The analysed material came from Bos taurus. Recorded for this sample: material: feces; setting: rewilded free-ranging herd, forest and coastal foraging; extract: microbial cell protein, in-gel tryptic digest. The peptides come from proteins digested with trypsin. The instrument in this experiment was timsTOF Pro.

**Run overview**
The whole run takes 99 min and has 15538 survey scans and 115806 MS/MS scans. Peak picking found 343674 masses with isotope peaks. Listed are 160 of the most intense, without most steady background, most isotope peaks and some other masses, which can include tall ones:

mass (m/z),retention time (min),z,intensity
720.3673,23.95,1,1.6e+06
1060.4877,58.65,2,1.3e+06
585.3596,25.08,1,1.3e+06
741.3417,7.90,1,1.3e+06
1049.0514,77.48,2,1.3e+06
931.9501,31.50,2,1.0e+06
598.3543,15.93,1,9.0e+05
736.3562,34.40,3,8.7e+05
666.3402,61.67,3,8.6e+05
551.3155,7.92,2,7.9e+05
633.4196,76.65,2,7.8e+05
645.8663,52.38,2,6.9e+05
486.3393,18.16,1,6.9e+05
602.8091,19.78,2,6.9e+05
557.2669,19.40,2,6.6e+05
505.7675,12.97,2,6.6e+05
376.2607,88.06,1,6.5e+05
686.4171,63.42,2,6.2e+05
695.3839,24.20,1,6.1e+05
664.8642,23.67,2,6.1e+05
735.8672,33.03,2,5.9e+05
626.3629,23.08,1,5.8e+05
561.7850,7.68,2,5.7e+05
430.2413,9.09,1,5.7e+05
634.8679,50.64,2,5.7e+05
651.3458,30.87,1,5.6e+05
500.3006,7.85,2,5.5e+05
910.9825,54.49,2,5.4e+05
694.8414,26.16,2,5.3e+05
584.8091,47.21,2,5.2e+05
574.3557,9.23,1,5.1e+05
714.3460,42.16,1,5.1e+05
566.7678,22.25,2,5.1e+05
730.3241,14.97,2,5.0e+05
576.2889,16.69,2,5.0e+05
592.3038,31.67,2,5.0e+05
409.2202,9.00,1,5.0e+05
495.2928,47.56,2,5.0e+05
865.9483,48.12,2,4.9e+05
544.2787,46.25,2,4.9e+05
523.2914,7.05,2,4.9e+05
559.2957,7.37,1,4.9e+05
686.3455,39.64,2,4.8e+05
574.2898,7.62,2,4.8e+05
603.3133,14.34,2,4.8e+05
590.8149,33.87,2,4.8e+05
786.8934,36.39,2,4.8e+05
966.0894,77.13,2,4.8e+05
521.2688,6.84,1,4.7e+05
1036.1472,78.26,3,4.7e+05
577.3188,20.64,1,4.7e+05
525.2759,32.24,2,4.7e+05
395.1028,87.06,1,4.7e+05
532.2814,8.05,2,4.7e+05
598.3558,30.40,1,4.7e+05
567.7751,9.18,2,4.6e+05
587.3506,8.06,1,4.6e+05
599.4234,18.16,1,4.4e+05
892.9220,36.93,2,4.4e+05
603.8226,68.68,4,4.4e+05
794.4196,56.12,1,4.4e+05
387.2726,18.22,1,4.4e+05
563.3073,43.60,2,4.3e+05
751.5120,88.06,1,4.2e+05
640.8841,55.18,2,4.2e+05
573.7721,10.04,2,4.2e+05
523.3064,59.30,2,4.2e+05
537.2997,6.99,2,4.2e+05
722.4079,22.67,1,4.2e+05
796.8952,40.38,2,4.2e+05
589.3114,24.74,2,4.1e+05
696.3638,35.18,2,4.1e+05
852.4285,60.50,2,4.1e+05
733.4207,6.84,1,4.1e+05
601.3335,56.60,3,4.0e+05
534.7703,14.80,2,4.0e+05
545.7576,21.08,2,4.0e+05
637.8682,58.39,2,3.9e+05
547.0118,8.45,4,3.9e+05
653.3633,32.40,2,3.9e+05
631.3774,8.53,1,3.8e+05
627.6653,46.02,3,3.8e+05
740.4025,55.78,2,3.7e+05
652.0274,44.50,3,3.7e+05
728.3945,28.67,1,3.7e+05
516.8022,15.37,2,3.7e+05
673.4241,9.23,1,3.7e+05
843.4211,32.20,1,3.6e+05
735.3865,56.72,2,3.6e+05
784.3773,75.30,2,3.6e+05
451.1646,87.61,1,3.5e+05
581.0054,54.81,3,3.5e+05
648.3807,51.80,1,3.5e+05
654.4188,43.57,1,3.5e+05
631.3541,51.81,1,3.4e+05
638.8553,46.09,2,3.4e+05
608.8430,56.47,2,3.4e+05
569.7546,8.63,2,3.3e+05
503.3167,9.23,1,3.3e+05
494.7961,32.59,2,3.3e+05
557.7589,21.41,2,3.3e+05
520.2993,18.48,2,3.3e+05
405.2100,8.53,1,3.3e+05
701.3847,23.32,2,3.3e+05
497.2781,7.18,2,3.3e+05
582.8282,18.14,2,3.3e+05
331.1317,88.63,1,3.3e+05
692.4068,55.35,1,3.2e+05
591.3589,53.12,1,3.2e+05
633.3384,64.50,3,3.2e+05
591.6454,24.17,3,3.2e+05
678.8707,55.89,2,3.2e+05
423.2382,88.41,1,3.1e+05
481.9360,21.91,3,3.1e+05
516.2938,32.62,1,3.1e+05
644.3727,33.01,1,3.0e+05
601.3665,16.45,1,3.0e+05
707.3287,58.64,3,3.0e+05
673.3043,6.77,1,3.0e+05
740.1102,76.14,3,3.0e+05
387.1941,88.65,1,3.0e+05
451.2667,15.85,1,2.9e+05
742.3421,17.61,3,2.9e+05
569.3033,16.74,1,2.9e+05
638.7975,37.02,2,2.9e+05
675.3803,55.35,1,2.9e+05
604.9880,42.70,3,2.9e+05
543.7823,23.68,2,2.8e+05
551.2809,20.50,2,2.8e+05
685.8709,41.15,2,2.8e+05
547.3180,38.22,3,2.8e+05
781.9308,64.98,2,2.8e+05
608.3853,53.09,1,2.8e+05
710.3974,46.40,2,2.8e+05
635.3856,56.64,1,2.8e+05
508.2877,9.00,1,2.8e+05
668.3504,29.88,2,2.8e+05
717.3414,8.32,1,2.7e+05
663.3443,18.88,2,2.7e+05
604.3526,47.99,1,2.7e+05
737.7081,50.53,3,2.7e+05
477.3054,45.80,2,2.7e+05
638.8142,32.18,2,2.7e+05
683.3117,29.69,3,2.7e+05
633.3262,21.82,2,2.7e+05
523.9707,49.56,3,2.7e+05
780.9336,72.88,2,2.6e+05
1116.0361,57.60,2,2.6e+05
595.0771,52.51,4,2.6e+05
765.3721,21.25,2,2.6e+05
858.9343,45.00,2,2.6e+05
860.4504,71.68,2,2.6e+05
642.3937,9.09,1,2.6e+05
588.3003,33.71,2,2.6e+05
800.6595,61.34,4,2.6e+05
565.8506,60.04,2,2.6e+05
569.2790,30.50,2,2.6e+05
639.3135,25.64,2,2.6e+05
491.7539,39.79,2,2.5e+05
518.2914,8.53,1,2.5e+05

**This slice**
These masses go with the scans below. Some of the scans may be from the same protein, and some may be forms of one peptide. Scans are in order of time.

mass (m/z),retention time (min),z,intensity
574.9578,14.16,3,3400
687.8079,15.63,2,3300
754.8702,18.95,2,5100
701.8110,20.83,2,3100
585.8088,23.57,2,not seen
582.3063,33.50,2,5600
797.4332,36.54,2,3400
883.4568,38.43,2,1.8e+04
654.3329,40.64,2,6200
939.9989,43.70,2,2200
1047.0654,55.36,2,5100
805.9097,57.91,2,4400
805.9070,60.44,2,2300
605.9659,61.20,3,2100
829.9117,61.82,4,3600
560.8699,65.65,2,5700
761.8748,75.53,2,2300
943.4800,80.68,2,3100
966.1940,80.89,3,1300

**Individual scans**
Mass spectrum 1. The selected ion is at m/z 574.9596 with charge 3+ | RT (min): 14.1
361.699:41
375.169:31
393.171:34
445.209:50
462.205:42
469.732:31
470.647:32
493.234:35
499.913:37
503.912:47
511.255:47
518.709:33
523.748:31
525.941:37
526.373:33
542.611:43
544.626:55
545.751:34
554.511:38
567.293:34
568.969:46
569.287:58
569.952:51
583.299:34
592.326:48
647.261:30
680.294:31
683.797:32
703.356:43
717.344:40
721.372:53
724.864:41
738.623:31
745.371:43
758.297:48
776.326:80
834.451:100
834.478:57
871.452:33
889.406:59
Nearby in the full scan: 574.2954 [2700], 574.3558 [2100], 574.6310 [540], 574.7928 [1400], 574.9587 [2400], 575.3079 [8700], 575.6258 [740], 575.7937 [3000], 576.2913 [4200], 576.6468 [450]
Top candidate: M(ox)KGEAENILETEKSK 90%
From: Plasminogen receptor with a C-terminal lysine (PLGRKT, F6Q722)
Fragment assignments:
361.699:41 n/a
375.169:31 n/a
393.171:34 n/a
445.209:50 b_8²⁺
462.205:42 b_4
469.732:31 n/a
470.647:32 n/a
493.234:35 b_9-NH3²⁺
499.913:37 n/a
503.912:47 n/a
511.255:47 n/a
518.709:33 n/a
523.748:31 n/a
525.941:37 n/a
526.373:33 n/a
542.611:43 n/a
544.626:55 n/a
545.751:34 n/a
554.511:38 n/a
567.293:34 n/a
568.969:46 n/a
569.287:58 prec-NH3³⁺
569.952:51 n/a
583.299:34 n/a
592.326:48 y_5
647.261:30 n/a
680.294:31 n/a
683.797:32 n/a
703.356:43 y_6-H2O
717.344:40 n/a
721.372:53 y_6
724.864:41 n/a
738.623:31 n/a
745.371:43 b_13²⁺
758.297:48 n/a
776.326:80 b_7
834.451:100 y_7
834.478:57 n/a
871.452:33 n/a
889.406:59 b_8

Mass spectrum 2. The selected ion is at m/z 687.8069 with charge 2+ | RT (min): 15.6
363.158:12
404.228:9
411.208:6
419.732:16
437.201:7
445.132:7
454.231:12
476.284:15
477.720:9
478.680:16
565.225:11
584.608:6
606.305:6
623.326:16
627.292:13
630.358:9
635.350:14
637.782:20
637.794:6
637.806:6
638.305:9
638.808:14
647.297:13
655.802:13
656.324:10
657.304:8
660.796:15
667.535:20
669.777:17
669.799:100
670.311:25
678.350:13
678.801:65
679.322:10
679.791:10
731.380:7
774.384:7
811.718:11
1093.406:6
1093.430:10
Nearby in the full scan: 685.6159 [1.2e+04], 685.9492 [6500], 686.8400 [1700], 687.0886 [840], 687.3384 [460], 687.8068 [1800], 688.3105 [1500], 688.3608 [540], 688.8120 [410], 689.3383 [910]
Top candidate: unassigned

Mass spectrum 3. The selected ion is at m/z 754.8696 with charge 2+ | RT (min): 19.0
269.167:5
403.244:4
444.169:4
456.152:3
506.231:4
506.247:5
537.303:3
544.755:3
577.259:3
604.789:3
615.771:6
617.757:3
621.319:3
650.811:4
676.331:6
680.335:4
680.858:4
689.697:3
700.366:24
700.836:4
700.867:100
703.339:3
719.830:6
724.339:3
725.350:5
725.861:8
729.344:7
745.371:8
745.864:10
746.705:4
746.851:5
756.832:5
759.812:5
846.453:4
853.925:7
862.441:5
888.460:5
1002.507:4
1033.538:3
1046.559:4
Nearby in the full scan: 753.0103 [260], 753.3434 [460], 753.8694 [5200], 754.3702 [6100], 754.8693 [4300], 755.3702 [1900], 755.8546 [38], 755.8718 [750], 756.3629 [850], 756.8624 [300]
Top candidate: M(ox)KGEAENILETEK isolated at M+1 45%
From: Plasminogen receptor with a C-terminal lysine (PLGRKT, F6Q722), if the peptide is right
Fragment assignments:
269.167:5 n/a
403.244:4 n/a
444.169:4 n/a
456.152:3 n/a
506.231:4 n/a
506.247:5 y_4
537.303:3 n/a
544.755:3 n/a
577.259:3 n/a
604.789:3 n/a
615.771:6 n/a
617.757:3 n/a
621.319:3 n/a
650.811:4 n/a
676.331:6 n/a
680.335:4 n/a
680.858:4 y_12²⁺
689.697:3 n/a
700.366:24 n/a
700.836:4 n/a
700.867:100 n/a
703.339:3 n/a
719.830:6 n/a
724.339:3 n/a
725.350:5 n/a
725.861:8 n/a
729.344:7 n/a
745.371:8 prec-H2O²⁺
745.864:10 prec-NH3²⁺
746.705:4 n/a
746.851:5 n/a
756.832:5 n/a
759.812:5 n/a
846.453:4 y_7
853.925:7 n/a
862.441:5 n/a
888.460:5 n/a
1002.507:4 b_9
1033.538:3 n/a
1046.559:4 n/a

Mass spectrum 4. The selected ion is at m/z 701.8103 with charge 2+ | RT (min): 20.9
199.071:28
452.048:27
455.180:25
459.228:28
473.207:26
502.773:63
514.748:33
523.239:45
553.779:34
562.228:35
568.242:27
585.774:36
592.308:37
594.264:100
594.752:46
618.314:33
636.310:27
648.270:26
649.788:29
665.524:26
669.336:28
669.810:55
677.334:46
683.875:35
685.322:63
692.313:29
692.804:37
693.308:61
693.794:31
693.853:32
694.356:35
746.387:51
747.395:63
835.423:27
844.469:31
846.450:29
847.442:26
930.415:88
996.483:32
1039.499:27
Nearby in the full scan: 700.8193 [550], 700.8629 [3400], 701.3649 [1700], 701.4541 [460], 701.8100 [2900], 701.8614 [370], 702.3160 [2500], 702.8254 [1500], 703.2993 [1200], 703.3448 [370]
Top candidate: SQQEFM(ox)LM(ox)NSR 90%
From: Plasminogen receptor with a C-terminal lysine (PLGRKT, F6Q722)
Fragment assignments:
199.071:28 b_2-NH3
452.048:27 n/a
455.180:25 b_4-H2O
459.228:28 n/a
473.207:26 b_4
502.773:63 n/a
514.748:33 n/a
523.239:45 y_4
553.779:34 n/a
562.228:35 n/a
568.242:27 n/a
585.774:36 n/a
592.308:37 n/a
594.264:100 y_9²⁺
594.752:46 n/a
618.314:33 y_5-H2O
636.310:27 y_5
648.270:26 n/a
649.788:29 y_10-NH3²⁺
665.524:26 n/a
669.336:28 n/a
669.810:55 prec-CH4SO²⁺
677.334:46 n/a
683.875:35 n/a
685.322:63 n/a
692.313:29 n/a
692.804:37 prec-H2O²⁺
693.308:61 prec-NH3²⁺
693.794:31 n/a
693.853:32 n/a
694.356:35 n/a
746.387:51 n/a
747.395:63 n/a
835.423:27 n/a
844.469:31 n/a
846.450:29 n/a
847.442:26 n/a
930.415:88 y_7
996.483:32 n/a
1039.499:27 n/a

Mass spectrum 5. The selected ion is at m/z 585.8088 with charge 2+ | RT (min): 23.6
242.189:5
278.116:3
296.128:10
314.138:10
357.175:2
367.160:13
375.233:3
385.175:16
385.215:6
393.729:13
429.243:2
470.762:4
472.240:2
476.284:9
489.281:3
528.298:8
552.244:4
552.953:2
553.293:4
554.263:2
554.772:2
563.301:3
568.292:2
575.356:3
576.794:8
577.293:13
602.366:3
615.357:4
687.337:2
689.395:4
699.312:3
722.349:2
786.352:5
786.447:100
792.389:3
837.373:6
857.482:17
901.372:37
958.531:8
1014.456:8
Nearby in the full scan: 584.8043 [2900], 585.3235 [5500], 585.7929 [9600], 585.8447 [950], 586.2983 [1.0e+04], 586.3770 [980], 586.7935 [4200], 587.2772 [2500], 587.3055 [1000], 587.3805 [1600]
Top candidate: DPTAPNVTVTR 99%
From: Rho GDP-dissociation inhibitor 2 (ARHGDIB, Q9TU03)
Fragment assignments:
242.189:5 n/a
278.116:3 n/a
296.128:10 b_3-H2O
314.138:10 b_3
357.175:2 a_4
367.160:13 b_4-H2O
375.233:3 y_3
385.175:16 b_4
385.215:6 y_7-NH3²⁺
393.729:13 y_7²⁺
429.243:2 y_8²⁺
470.762:4 y_9-H2O²⁺
472.240:2 n/a
476.284:9 y_4
489.281:3 n/a
528.298:8 y_10²⁺
552.244:4 n/a
552.953:2 n/a
553.293:4 n/a
554.263:2 n/a
554.772:2 n/a
563.301:3 n/a
568.292:2 n/a
575.356:3 y_5
576.794:8 prec-H2O²⁺
577.293:13 prec-NH3²⁺
602.366:3 n/a
615.357:4 n/a
687.337:2 n/a
689.395:4 y_6
699.312:3 n/a
722.349:2 n/a
786.352:5 n/a
786.447:100 y_7
792.389:3 n/a
837.373:6 n/a
857.482:17 y_8
901.372:37 n/a
958.531:8 y_9
1014.456:8 n/a

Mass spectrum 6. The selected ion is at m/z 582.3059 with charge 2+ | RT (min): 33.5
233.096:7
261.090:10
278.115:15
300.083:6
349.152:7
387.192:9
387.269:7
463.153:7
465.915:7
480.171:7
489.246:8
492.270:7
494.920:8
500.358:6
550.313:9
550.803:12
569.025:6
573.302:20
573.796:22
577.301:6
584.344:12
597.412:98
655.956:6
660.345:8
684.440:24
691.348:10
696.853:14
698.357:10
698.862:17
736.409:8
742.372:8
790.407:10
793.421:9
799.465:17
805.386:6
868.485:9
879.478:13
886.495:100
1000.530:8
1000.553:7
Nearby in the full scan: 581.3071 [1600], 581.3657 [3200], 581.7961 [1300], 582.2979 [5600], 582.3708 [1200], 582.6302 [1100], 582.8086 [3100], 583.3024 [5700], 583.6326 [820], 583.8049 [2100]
Top candidate: YNSDSPLVLR 99%
From: Multidrug resistance-associated protein 4 (LOC100299180, A0A3Q1ML89)
Fragment assignments:
233.096:7 n/a
261.090:10 b_2-NH3
278.115:15 b_2
300.083:6 n/a
349.152:7 n/a
387.192:9 n/a
387.269:7 y_3
463.153:7 b_4-NH3
465.915:7 n/a
480.171:7 b_4
489.246:8 n/a
492.270:7 y_9-NH3²⁺
494.920:8 n/a
500.358:6 y_4
550.313:9 n/a
550.803:12 n/a
569.025:6 n/a
573.302:20 prec-H2O²⁺
573.796:22 prec-NH3²⁺
577.301:6 n/a
584.344:12 n/a
597.412:98 y_5
655.956:6 n/a
660.345:8 n/a
684.440:24 y_6
691.348:10 n/a
696.853:14 n/a
698.357:10 n/a
698.862:17 n/a
736.409:8 n/a
742.372:8 n/a
790.407:10 n/a
793.421:9 n/a
799.465:17 y_7
805.386:6 n/a
868.485:9 y_8-H2O
879.478:13 n/a
886.495:100 y_8
1000.530:8 n/a
1000.553:7 y_9

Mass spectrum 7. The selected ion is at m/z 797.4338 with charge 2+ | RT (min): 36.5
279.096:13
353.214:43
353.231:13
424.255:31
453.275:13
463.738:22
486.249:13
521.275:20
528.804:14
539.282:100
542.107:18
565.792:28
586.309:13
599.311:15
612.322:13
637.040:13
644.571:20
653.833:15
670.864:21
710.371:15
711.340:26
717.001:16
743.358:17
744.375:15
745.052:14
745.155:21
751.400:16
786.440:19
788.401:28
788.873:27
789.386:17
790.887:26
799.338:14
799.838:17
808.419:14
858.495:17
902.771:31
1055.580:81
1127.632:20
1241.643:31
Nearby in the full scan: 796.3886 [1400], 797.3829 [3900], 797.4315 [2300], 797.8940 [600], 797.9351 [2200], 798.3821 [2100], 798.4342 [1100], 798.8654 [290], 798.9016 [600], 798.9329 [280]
Top candidate: GPVVADPTAPNVTVTR 75%
From: Rho GDP-dissociation inhibitor 2 (ARHGDIB, Q9TU03), if the peptide is right
Fragment assignments:
279.096:13 n/a
353.214:43 b_4
353.231:13 n/a
424.255:31 b_5
453.275:13 n/a
463.738:22 n/a
486.249:13 n/a
521.275:20 b_6-H2O
528.804:14 n/a
539.282:100 b_6
542.107:18 n/a
565.792:28 n/a
586.309:13 n/a
599.311:15 n/a
612.322:13 y_12-H2O²⁺
637.040:13 n/a
644.571:20 n/a
653.833:15 n/a
670.864:21 y_13²⁺
710.371:15 n/a
711.340:26 n/a
717.001:16 n/a
743.358:17 n/a
744.375:15 n/a
745.052:14 n/a
745.155:21 n/a
751.400:16 n/a
786.440:19 y_7
788.401:28 n/a
788.873:27 n/a
789.386:17 n/a
790.887:26 n/a
799.338:14 n/a
799.838:17 n/a
808.419:14 b_9
858.495:17 n/a
902.771:31 n/a
1055.580:81 y_10
1127.632:20 n/a
1241.643:31 y_12

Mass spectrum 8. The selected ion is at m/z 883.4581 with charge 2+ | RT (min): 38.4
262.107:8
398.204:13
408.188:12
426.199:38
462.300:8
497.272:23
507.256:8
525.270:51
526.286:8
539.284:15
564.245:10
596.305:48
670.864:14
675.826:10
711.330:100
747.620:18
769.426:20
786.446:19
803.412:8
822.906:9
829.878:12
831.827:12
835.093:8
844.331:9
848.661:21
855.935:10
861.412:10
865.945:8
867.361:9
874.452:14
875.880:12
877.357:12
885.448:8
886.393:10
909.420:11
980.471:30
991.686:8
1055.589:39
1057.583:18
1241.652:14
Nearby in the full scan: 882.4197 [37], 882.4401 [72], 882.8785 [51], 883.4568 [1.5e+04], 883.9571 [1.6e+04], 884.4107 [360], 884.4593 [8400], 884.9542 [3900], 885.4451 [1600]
Top candidate: GDGPVVADPTAPNVTVTR 90%
From: Rho GDP-dissociation inhibitor 2 (ARHGDIB, Q9TU03)
Fragment assignments:
262.107:8 n/a
398.204:13 a_5
408.188:12 b_5-H2O
426.199:38 b_5
462.300:8 n/a
497.272:23 a_6
507.256:8 b_6-H2O
525.270:51 b_6
526.286:8 n/a
539.284:15 n/a
564.245:10 n/a
596.305:48 b_7
670.864:14 y_13²⁺
675.826:10 n/a
711.330:100 b_8
747.620:18 n/a
769.426:20 y_7-NH3
786.446:19 y_7
803.412:8 n/a
822.906:9 n/a
829.878:12 n/a
831.827:12 n/a
835.093:8 n/a
844.331:9 n/a
848.661:21 n/a
855.935:10 n/a
861.412:10 n/a
865.945:8 n/a
867.361:9 n/a
874.452:14 prec-H2O²⁺
875.880:12 n/a
877.357:12 n/a
885.448:8 n/a
886.393:10 n/a
909.420:11 n/a
980.471:30 b_11
991.686:8 n/a
1055.589:39 y_10
1057.583:18 n/a
1241.652:14 y_12

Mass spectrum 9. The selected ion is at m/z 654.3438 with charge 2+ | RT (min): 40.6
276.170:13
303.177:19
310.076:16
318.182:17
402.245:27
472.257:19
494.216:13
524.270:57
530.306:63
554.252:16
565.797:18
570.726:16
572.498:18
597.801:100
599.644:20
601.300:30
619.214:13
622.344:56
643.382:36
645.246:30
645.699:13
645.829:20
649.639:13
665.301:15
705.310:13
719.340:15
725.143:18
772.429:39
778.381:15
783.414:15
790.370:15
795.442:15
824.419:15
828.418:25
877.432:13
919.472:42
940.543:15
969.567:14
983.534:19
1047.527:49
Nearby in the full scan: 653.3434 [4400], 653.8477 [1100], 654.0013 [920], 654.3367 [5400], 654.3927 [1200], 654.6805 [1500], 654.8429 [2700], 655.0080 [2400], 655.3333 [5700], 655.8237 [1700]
Top candidate: LFGAM(ox)ELQVQR 99%
From: V-set immunoregulatory receptor (VSIR, F6RQ31)
Fragment assignments:
276.170:13 n/a
303.177:19 y_2
310.076:16 n/a
318.182:17 b_3
402.245:27 y_3
472.257:19 b_5-CH4SO
494.216:13 n/a
524.270:57 y_9²⁺
530.306:63 y_4
554.252:16 n/a
565.797:18 n/a
570.726:16 n/a
572.498:18 n/a
597.801:100 y_10²⁺
599.644:20 n/a
601.300:30 b_6-CH4SO
619.214:13 n/a
622.344:56 prec-CH4SO²⁺
643.382:36 y_5
645.246:30 n/a
645.699:13 n/a
645.829:20 prec-NH3²⁺
649.639:13 n/a
665.301:15 b_6
705.310:13 n/a
719.340:15 n/a
725.143:18 n/a
772.429:39 y_6
778.381:15 b_7
783.414:15 n/a
790.370:15 n/a
795.442:15 n/a
824.419:15 n/a
828.418:25 n/a
877.432:13 n/a
919.472:42 y_7
940.543:15 n/a
969.567:14 n/a
983.534:19 y_9-CH4SO
1047.527:49 y_9

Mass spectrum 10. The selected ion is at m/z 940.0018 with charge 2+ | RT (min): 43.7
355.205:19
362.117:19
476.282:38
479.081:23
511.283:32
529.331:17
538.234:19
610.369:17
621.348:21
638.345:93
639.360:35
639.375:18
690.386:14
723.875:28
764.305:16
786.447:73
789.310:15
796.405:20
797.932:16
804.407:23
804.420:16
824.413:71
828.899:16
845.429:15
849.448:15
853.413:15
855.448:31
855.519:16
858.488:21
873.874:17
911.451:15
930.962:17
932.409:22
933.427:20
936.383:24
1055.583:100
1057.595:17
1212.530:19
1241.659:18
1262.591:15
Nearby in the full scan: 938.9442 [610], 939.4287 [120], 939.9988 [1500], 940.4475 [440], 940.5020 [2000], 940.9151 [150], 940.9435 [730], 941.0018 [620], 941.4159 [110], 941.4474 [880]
Against scan 8, this peptide measures about 113.09 Da heavier. Shared peaks include scan 8's y_7, y_10 and y_12. Moved by the same mass: scan 8's b_6 to 638.345 (b_7 here), b_8 to 824.413 (b_9 here).
Top candidate: LGDGPVVADPTAPNVTVTR 60%
From: Rho GDP-dissociation inhibitor 2 (ARHGDIB, Q9TU03), if the peptide is right
Fragment assignments:
355.205:19 n/a
362.117:19 n/a
476.282:38 y_4
479.081:23 n/a
511.283:32 n/a
529.331:17 n/a
538.234:19 n/a
610.369:17 n/a
621.348:21 n/a
638.345:93 b_7
639.360:35 n/a
639.375:18 n/a
690.386:14 n/a
723.875:28 n/a
764.305:16 n/a
786.447:73 y_7
789.310:15 n/a
796.405:20 n/a
797.932:16 n/a
804.407:23 n/a
804.420:16 n/a
824.413:71 b_9
828.899:16 n/a
845.429:15 n/a
849.448:15 n/a
853.413:15 n/a
855.448:31 n/a
855.519:16 n/a
858.488:21 n/a
873.874:17 n/a
911.451:15 n/a
930.962:17 n/a
932.409:22 n/a
933.427:20 n/a
936.383:24 n/a
1055.583:100 y_10
1057.595:17 n/a
1212.530:19 n/a
1241.659:18 y_12
1262.591:15 n/a

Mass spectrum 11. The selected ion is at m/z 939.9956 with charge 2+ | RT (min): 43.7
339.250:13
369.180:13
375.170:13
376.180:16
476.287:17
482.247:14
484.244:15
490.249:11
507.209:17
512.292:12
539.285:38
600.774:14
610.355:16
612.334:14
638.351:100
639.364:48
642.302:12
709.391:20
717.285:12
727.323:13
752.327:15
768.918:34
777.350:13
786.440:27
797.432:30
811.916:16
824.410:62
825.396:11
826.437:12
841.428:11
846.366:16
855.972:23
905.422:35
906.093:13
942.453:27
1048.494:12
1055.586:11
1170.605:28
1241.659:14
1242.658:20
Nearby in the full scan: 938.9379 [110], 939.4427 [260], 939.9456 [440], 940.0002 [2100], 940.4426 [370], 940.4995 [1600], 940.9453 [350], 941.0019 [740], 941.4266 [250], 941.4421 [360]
Against scan 8, the neutral mass is about 113.08 Da heavier. The peaks in common include scan 8's y_7, y_10 and y_12. Moved by the same mass: that scan's b_5 to 539.285 (b_6 here), b_6 to 638.351 (b_7 here), b_7 to 709.391 (b_8 here), b_8 to 824.410 (b_9 here).
Top candidate: LGDGPVVADPTAPNVTVTR 90%
From: Rho GDP-dissociation inhibitor 2 (ARHGDIB, Q9TU03)
Fragment assignments:
339.250:13 n/a
369.180:13 n/a
375.170:13 n/a
376.180:16 n/a
476.287:17 y_4
482.247:14 n/a
484.244:15 n/a
490.249:11 n/a
507.209:17 n/a
512.292:12 n/a
539.285:38 b_6
600.774:14 n/a
610.355:16 a_7
612.334:14 y_12-H2O²⁺
638.351:100 b_7
639.364:48 n/a
642.302:12 n/a
709.391:20 b_8
717.285:12 n/a
727.323:13 n/a
752.327:15 n/a
768.918:34 y_15²⁺
777.350:13 n/a
786.440:27 y_7
797.432:30 y_16²⁺
811.916:16 n/a
824.410:62 b_9
825.396:11 n/a
826.437:12 n/a
841.428:11 n/a
846.366:16 n/a
855.972:23 n/a
905.422:35 n/a
906.093:13 n/a
942.453:27 n/a
1048.494:12 n/a
1055.586:11 y_10
1170.605:28 y_11
1241.659:14 y_12
1242.658:20 y_12 M+1

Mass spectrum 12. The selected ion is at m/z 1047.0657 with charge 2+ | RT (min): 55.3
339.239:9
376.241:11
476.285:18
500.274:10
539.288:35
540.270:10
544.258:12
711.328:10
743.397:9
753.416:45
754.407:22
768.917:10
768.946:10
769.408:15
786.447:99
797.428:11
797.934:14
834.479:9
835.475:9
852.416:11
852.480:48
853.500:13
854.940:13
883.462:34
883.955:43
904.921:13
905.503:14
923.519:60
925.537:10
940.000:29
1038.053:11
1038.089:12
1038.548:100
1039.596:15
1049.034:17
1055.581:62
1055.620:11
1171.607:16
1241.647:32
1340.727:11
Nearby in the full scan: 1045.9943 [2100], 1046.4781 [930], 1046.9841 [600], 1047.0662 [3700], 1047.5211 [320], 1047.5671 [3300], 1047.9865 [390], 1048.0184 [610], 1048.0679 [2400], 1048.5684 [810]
Against scan 11, the neutral mass is about 214.14 Da heavier. Recurring here: scan 11's y_4, y_7, y_10, y_12, y_15²⁺ and y_16²⁺. Shifted by that mass: scan 11's b_6 to 753.416 (b_8 here), b_7 to 852.480 (b_9 here), b_8 to 923.519 (b_10 here), b_9 to 1038.548 (b_11 here).
Top candidate: TLLGDGPVVADPTAPNVTVTR 99%
From: Rho GDP-dissociation inhibitor 2 (ARHGDIB, Q9TU03)
Fragment assignments:
339.239:9 n/a
376.241:11 n/a
476.285:18 y_4
500.274:10 b_5
539.288:35 b_6-H2O
540.270:10 n/a
544.258:12 n/a
711.328:10 n/a
743.397:9 n/a
753.416:45 b_8
754.407:22 n/a
768.917:10 y_15²⁺
768.946:10 n/a
769.408:15 y_7-NH3
786.447:99 y_7
797.428:11 y_16²⁺
797.934:14 y_16²⁺ M+1
834.479:9 b_9-H2O
835.475:9 b_9-H2O M+1
852.416:11 n/a
852.480:48 b_9
853.500:13 n/a
854.940:13 y_17²⁺
883.462:34 y_18²⁺
883.955:43 n/a
904.921:13 n/a
905.503:14 b_10-H2O
923.519:60 b_10
925.537:10 n/a
940.000:29 y_19²⁺
1038.053:11 prec-H2O²⁺
1038.089:12 n/a
1038.548:100 b_11
1039.596:15 n/a
1049.034:17 n/a
1055.581:62 y_10
1055.620:11 n/a
1171.607:16 n/a
1241.647:32 y_12
1340.727:11 y_13

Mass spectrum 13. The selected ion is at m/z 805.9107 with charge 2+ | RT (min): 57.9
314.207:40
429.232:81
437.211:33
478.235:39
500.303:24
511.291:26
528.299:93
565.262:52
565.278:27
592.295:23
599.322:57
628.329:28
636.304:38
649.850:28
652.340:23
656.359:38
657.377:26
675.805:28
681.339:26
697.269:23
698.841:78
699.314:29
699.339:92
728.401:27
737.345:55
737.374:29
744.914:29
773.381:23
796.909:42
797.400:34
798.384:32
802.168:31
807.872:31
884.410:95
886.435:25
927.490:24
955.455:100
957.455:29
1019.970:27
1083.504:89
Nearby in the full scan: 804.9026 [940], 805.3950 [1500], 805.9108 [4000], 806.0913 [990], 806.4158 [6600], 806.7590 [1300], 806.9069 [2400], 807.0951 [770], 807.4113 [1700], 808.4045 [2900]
Top candidate: TIVDVQAFTASW(ox)EK 70%
From: Multidrug resistance-associated protein 4 (LOC100299180, A0A3Q1ML89), if the peptide is right
Fragment assignments:
314.207:40 b_3
429.232:81 b_4
437.211:33 n/a
478.235:39 y_3
500.303:24 n/a
511.291:26 n/a
528.299:93 b_5
565.262:52 y_4
565.278:27 n/a
592.295:23 n/a
599.322:57 n/a
628.329:28 n/a
636.304:38 y_5
649.850:28 n/a
652.340:23 n/a
656.359:38 b_6
657.377:26 n/a
675.805:28 n/a
681.339:26 n/a
697.269:23 n/a
698.841:78 y_12²⁺
699.314:29 n/a
699.339:92 y_12²⁺ M+1
728.401:27 n/a
737.345:55 y_6
737.374:29 n/a
744.914:29 n/a
773.381:23 n/a
796.909:42 prec-H2O²⁺
797.400:34 prec-NH3²⁺
798.384:32 n/a
802.168:31 n/a
807.872:31 n/a
884.410:95 y_7
886.435:25 n/a
927.490:24 n/a
955.455:100 y_8
957.455:29 n/a
1019.970:27 n/a
1083.504:89 y_9

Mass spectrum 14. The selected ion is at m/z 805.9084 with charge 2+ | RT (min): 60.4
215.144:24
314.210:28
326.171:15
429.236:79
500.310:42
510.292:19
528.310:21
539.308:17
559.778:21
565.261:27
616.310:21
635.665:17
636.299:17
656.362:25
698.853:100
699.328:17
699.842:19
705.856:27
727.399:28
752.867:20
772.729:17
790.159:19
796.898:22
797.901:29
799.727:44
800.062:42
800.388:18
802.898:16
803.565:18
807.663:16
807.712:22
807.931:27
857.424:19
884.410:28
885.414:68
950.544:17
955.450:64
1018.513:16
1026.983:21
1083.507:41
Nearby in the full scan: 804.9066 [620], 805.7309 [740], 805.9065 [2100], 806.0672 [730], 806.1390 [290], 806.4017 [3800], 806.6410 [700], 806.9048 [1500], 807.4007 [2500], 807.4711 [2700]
Top candidate: TIVDVQAFTASW(ox)EK 70%
From: Multidrug resistance-associated protein 4 (LOC100299180, A0A3Q1ML89), if the peptide is right
Fragment assignments:
215.144:24 n/a
314.210:28 b_3
326.171:15 n/a
429.236:79 b_4
500.310:42 a_5
510.292:19 b_5-H2O
528.310:21 b_5
539.308:17 n/a
559.778:21 n/a
565.261:27 y_4
616.310:21 n/a
635.665:17 n/a
636.299:17 y_5
656.362:25 b_6
698.853:100 y_12²⁺
699.328:17 n/a
699.842:19 n/a
705.856:27 n/a
727.399:28 b_7
752.867:20 n/a
772.729:17 n/a
790.159:19 n/a
796.898:22 prec-H2O²⁺
797.901:29 n/a
799.727:44 n/a
800.062:42 n/a
800.388:18 n/a
802.898:16 n/a
803.565:18 n/a
807.663:16 n/a
807.712:22 n/a
807.931:27 n/a
857.424:19 b_8-NH3
884.410:28 y_7
885.414:68 n/a
950.544:17 n/a
955.450:64 y_8
1018.513:16 n/a
1026.983:21 n/a
1083.507:41 y_9

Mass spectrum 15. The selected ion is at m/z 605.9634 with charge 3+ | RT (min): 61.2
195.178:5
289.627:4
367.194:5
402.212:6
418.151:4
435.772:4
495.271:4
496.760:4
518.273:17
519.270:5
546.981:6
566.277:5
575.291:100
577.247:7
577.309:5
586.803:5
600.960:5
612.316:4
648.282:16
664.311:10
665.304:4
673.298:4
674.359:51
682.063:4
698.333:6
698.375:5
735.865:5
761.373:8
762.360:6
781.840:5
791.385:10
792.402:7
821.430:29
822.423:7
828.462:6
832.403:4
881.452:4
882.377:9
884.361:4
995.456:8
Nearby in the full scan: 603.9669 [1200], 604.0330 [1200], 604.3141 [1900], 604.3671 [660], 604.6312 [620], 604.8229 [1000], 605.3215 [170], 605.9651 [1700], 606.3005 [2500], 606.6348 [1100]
Top candidate: no confident match

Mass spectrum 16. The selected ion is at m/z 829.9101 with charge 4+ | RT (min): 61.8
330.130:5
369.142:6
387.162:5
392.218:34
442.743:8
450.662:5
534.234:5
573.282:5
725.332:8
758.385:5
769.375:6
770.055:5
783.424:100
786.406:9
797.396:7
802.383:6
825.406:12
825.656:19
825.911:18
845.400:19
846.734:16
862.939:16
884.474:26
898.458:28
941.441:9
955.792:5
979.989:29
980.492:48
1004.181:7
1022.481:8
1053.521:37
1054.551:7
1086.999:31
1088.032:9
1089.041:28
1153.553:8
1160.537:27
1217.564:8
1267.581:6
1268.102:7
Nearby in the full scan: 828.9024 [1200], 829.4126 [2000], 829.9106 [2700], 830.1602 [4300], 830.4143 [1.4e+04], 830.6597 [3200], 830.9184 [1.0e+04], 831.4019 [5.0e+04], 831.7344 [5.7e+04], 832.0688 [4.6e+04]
Top candidate: VDKATFM(ox)VGSYGPRPEEYEFLTPIEEAPK 60%
From: Rho GDP-dissociation inhibitor 2 (ARHGDIB, Q9TU03), if the peptide is right
Fragment assignments:
330.130:5 int EEA
369.142:6 n/a
387.162:5 n/a
392.218:34 y_7²⁺
442.743:8 y_8²⁺
450.662:5 n/a
534.234:5 n/a
573.282:5 y_5
725.332:8 n/a
758.385:5 n/a
769.375:6 n/a
770.055:5 n/a
783.424:100 y_7
786.406:9 n/a
797.396:7 n/a
802.383:6 n/a
825.406:12 prec-H2O⁴⁺
825.656:19 prec-NH3⁴⁺
825.911:18 prec-NH3⁴⁺ M+1
845.400:19 b_22³⁺
846.734:16 n/a
862.939:16 n/a
884.474:26 y_8
898.458:28 n/a
941.441:9 n/a
955.792:5 n/a
979.989:29 n/a
980.492:48 n/a
1004.181:7 n/a
1022.481:8 b_18²⁺
1053.521:37 n/a
1054.551:7 n/a
1086.999:31 b_19²⁺
1088.032:9 n/a
1089.041:28 n/a
1153.553:8 n/a
1160.537:27 b_20²⁺
1217.564:8 n/a
1267.581:6 b_22²⁺
1268.102:7 n/a

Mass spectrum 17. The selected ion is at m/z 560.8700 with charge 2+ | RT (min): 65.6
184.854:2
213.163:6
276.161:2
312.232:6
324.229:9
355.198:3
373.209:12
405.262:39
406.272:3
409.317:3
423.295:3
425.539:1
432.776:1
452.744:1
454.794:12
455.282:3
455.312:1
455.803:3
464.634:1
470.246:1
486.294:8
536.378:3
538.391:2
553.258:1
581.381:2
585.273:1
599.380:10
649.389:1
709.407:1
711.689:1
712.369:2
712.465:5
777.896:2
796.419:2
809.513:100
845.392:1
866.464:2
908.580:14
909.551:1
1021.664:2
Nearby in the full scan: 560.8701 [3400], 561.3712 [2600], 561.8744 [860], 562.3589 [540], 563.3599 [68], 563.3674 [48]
Top candidate: VLVPLLLPEK 99%
From: Mannose-P-dolichol utilization defect 1 protein (MPDU1, Q148D6)
Fragment assignments:
184.854:2 n/a
213.163:6 b_2
276.161:2 y_2
312.232:6 b_3
324.229:9 int PLL
355.198:3 y_3-H2O
373.209:12 y_3
405.262:39 y_7²⁺
406.272:3 n/a
409.317:3 n/a
423.295:3 int LVPL
425.539:1 n/a
432.776:1 n/a
452.744:1 n/a
454.794:12 y_8²⁺
455.282:3 n/a
455.312:1 n/a
455.803:3 n/a
464.634:1 n/a
470.246:1 n/a
486.294:8 y_4
536.378:3 n/a
538.391:2 n/a
553.258:1 n/a
581.381:2 n/a
585.273:1 n/a
599.380:10 y_5
649.389:1 n/a
709.407:1 n/a
711.689:1 n/a
712.369:2 n/a
712.465:5 y_6
777.896:2 n/a
796.419:2 n/a
809.513:100 y_7
845.392:1 n/a
866.464:2 n/a
908.580:14 y_8
909.551:1 n/a
1021.664:2 y_9

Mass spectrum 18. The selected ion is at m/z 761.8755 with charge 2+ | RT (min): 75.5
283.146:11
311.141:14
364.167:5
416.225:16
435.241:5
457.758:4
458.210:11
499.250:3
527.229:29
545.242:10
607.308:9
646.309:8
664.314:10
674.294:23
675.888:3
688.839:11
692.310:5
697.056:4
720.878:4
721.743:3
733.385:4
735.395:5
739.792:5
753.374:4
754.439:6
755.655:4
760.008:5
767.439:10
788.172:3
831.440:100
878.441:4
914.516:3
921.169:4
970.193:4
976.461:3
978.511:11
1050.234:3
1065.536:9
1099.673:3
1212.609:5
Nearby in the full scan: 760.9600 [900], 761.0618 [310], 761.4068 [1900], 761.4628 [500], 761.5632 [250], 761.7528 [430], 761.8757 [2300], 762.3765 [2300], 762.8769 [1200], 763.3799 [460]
Top candidate: FYFSFPGEILM(ox)R 90%
From: Excitatory amino acid transporter 3 (SLC1A1, Q95135)
Fragment assignments:
283.146:11 a_2
311.141:14 b_2
364.167:5 n/a
416.225:16 y_7²⁺
435.241:5 y_3
457.758:4 n/a
458.210:11 b_3
499.250:3 n/a
527.229:29 b_4-H2O
545.242:10 b_4
607.308:9 n/a
646.309:8 n/a
664.314:10 a_5
674.294:23 b_5-H2O
675.888:3 n/a
688.839:11 n/a
692.310:5 b_5
697.056:4 n/a
720.878:4 n/a
721.743:3 n/a
733.385:4 n/a
735.395:5 n/a
739.792:5 n/a
753.374:4 n/a
754.439:6 n/a
755.655:4 n/a
760.008:5 n/a
767.439:10 y_7-CH4SO
788.172:3 n/a
831.440:100 y_7
878.441:4 n/a
914.516:3 y_8-CH4SO
921.169:4 n/a
970.193:4 n/a
976.461:3 n/a
978.511:11 y_8
1050.234:3 n/a
1065.536:9 y_9
1099.673:3 n/a
1212.609:5 y_10

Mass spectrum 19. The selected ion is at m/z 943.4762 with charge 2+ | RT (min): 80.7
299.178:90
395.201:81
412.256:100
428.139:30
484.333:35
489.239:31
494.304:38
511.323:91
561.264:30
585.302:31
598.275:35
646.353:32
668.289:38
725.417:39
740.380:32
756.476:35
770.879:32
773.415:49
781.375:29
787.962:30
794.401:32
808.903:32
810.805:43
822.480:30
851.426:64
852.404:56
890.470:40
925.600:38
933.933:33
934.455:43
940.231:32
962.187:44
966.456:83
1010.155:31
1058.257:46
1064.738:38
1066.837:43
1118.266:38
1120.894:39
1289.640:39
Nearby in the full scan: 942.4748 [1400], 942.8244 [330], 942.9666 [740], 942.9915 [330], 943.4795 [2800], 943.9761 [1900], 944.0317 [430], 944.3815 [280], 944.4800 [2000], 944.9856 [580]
Top candidate: GQILVDFFNALSDATM(ox)K 99%
From: Excitatory amino acid transporter 3 (SLC1A1, Q95135)
Fragment assignments:
299.178:90 n/a
395.201:81 y_3
412.256:100 b_4
428.139:30 n/a
484.333:35 n/a
489.239:31 n/a
494.304:38 b_5-NH3
511.323:91 b_5
561.264:30 n/a
585.302:31 n/a
598.275:35 n/a
646.353:32 n/a
668.289:38 y_6
725.417:39 n/a
740.380:32 n/a
756.476:35 n/a
770.879:32 n/a
773.415:49 b_7
781.375:29 y_7
787.962:30 n/a
794.401:32 y_14²⁺
808.903:32 n/a
810.805:43 n/a
822.480:30 n/a
851.426:64 n/a
852.404:56 y_8
890.470:40 n/a
925.600:38 n/a
933.933:33 n/a
934.455:43 prec-H2O²⁺
940.231:32 n/a
962.187:44 n/a
966.456:83 y_9
1010.155:31 n/a
1058.257:46 n/a
1064.738:38 n/a
1066.837:43 n/a
1118.266:38 n/a
1120.894:39 n/a
1289.640:39 n/a

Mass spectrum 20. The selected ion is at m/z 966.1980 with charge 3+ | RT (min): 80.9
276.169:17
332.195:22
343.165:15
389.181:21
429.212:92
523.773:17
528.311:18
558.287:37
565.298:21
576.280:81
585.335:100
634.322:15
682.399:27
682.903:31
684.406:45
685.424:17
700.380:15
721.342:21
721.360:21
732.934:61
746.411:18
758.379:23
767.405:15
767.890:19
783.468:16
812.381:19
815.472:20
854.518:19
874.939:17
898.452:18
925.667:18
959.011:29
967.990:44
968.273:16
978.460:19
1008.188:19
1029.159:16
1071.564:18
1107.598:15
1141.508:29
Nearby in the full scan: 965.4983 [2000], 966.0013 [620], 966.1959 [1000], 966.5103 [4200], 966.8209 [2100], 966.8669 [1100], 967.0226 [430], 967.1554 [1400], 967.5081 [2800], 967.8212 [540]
Top candidate: ASETPTLQGLSFTVTPGELLAVVGPVGAGK 90%
From: Multidrug resistance-associated protein 4 (LOC100299180, A0A3Q1ML89)
Fragment assignments:
276.169:17 n/a
332.195:22 y_4
343.165:15 n/a
389.181:21 n/a
429.212:92 n/a
523.773:17 n/a
528.311:18 y_6
558.287:37 n/a
565.298:21 n/a
576.280:81 n/a
585.335:100 y_7
634.322:15 n/a
682.399:27 y_15²⁺
682.903:31 y_15²⁺ M+1
684.406:45 y_8
685.424:17 n/a
700.380:15 n/a
721.342:21 n/a
721.360:21 n/a
732.934:61 y_16²⁺
746.411:18 n/a
758.379:23 n/a
767.405:15 n/a
767.890:19 n/a
783.468:16 y_9
812.381:19 n/a
815.472:20 n/a
854.518:19 y_10
874.939:17 n/a
898.452:18 n/a
925.667:18 n/a
959.011:29 n/a
967.990:44 n/a
968.273:16 n/a
978.460:19 n/a
1008.188:19 n/a
1029.159:16 n/a
1071.564:18 n/a
1107.598:15 n/a
1141.508:29 n/a

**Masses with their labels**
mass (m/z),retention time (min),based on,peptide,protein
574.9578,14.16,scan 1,M(ox)KGEAENILETEKSK,PLGRKT
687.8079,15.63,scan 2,not assigned,-
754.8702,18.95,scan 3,M(ox)KGEAENILETEK isolated at M+1 (only a guess),"PLGRKT, if the peptide is right"
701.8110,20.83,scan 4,SQQEFM(ox)LM(ox)NSR,PLGRKT
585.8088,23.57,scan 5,DPTAPNVTVTR,ARHGDIB
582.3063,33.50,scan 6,YNSDSPLVLR,Multidrug resistance-associated protein 4 (A0A3Q1ML89)
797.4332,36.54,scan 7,GPVVADPTAPNVTVTR (uncertain),"ARHGDIB, if the peptide is right"
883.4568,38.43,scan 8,GDGPVVADPTAPNVTVTR,ARHGDIB
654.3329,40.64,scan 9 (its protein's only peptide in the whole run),LFGAM(ox)ELQVQR,VSIR (rests on one peptide)
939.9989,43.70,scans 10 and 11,LGDGPVVADPTAPNVTVTR,ARHGDIB
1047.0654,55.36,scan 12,TLLGDGPVVADPTAPNVTVTR,ARHGDIB
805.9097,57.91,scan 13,TIVDVQAFTASW(ox)EK (uncertain),"Multidrug resistance-associated protein 4 (A0A3Q1ML89), if the peptide is right"
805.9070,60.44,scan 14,TIVDVQAFTASW(ox)EK (uncertain),"Multidrug resistance-associated protein 4 (A0A3Q1ML89), if the peptide is right"
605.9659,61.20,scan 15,not assigned,-
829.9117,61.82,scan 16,VDKATFM(ox)VGSYGPRPEEYEFLTPIEEAPK (uncertain),"ARHGDIB, if the peptide is right"
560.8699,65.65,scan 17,VLVPLLLPEK,MPDU1
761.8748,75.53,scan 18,FYFSFPGEILM(ox)R,SLC1A1
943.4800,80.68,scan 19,GQILVDFFNALSDATM(ox)K,SLC1A1
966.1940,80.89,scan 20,ASETPTLQGLSFTVTPGELLAVVGPVGAGK,Multidrug resistance-associated protein 4 (A0A3Q1ML89)

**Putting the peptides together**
- Scans 1 and 4: 2 peptides of Plasminogen receptor with a C-terminal lysine (PLGRKT, F6Q722). These scans cover residues 30-40 and 121-135 of its 162 residues. Scan 3 may belong here too.
- Scans 5, 8, 11 and 12: 4 peptides of Rho GDP-dissociation inhibitor 2 (ARHGDIB, Q9TU03). These scans cover residues 50-70 of its 200 residues. Scans 7, 10 and 16 may belong here too.
- Scans 6 and 20: 2 peptides of Multidrug resistance-associated protein 4 (LOC100299180, A0A3Q1ML89). These scans cover residues 422-451 and 1046-1055 of its 1247 residues. Scans 13 and 14 may belong here too.
- Scans 18 and 19: 2 peptides of Excitatory amino acid transporter 3 (SLC1A1, Q95135). These scans cover residues 50-61 and 233-249 of its 524 residues.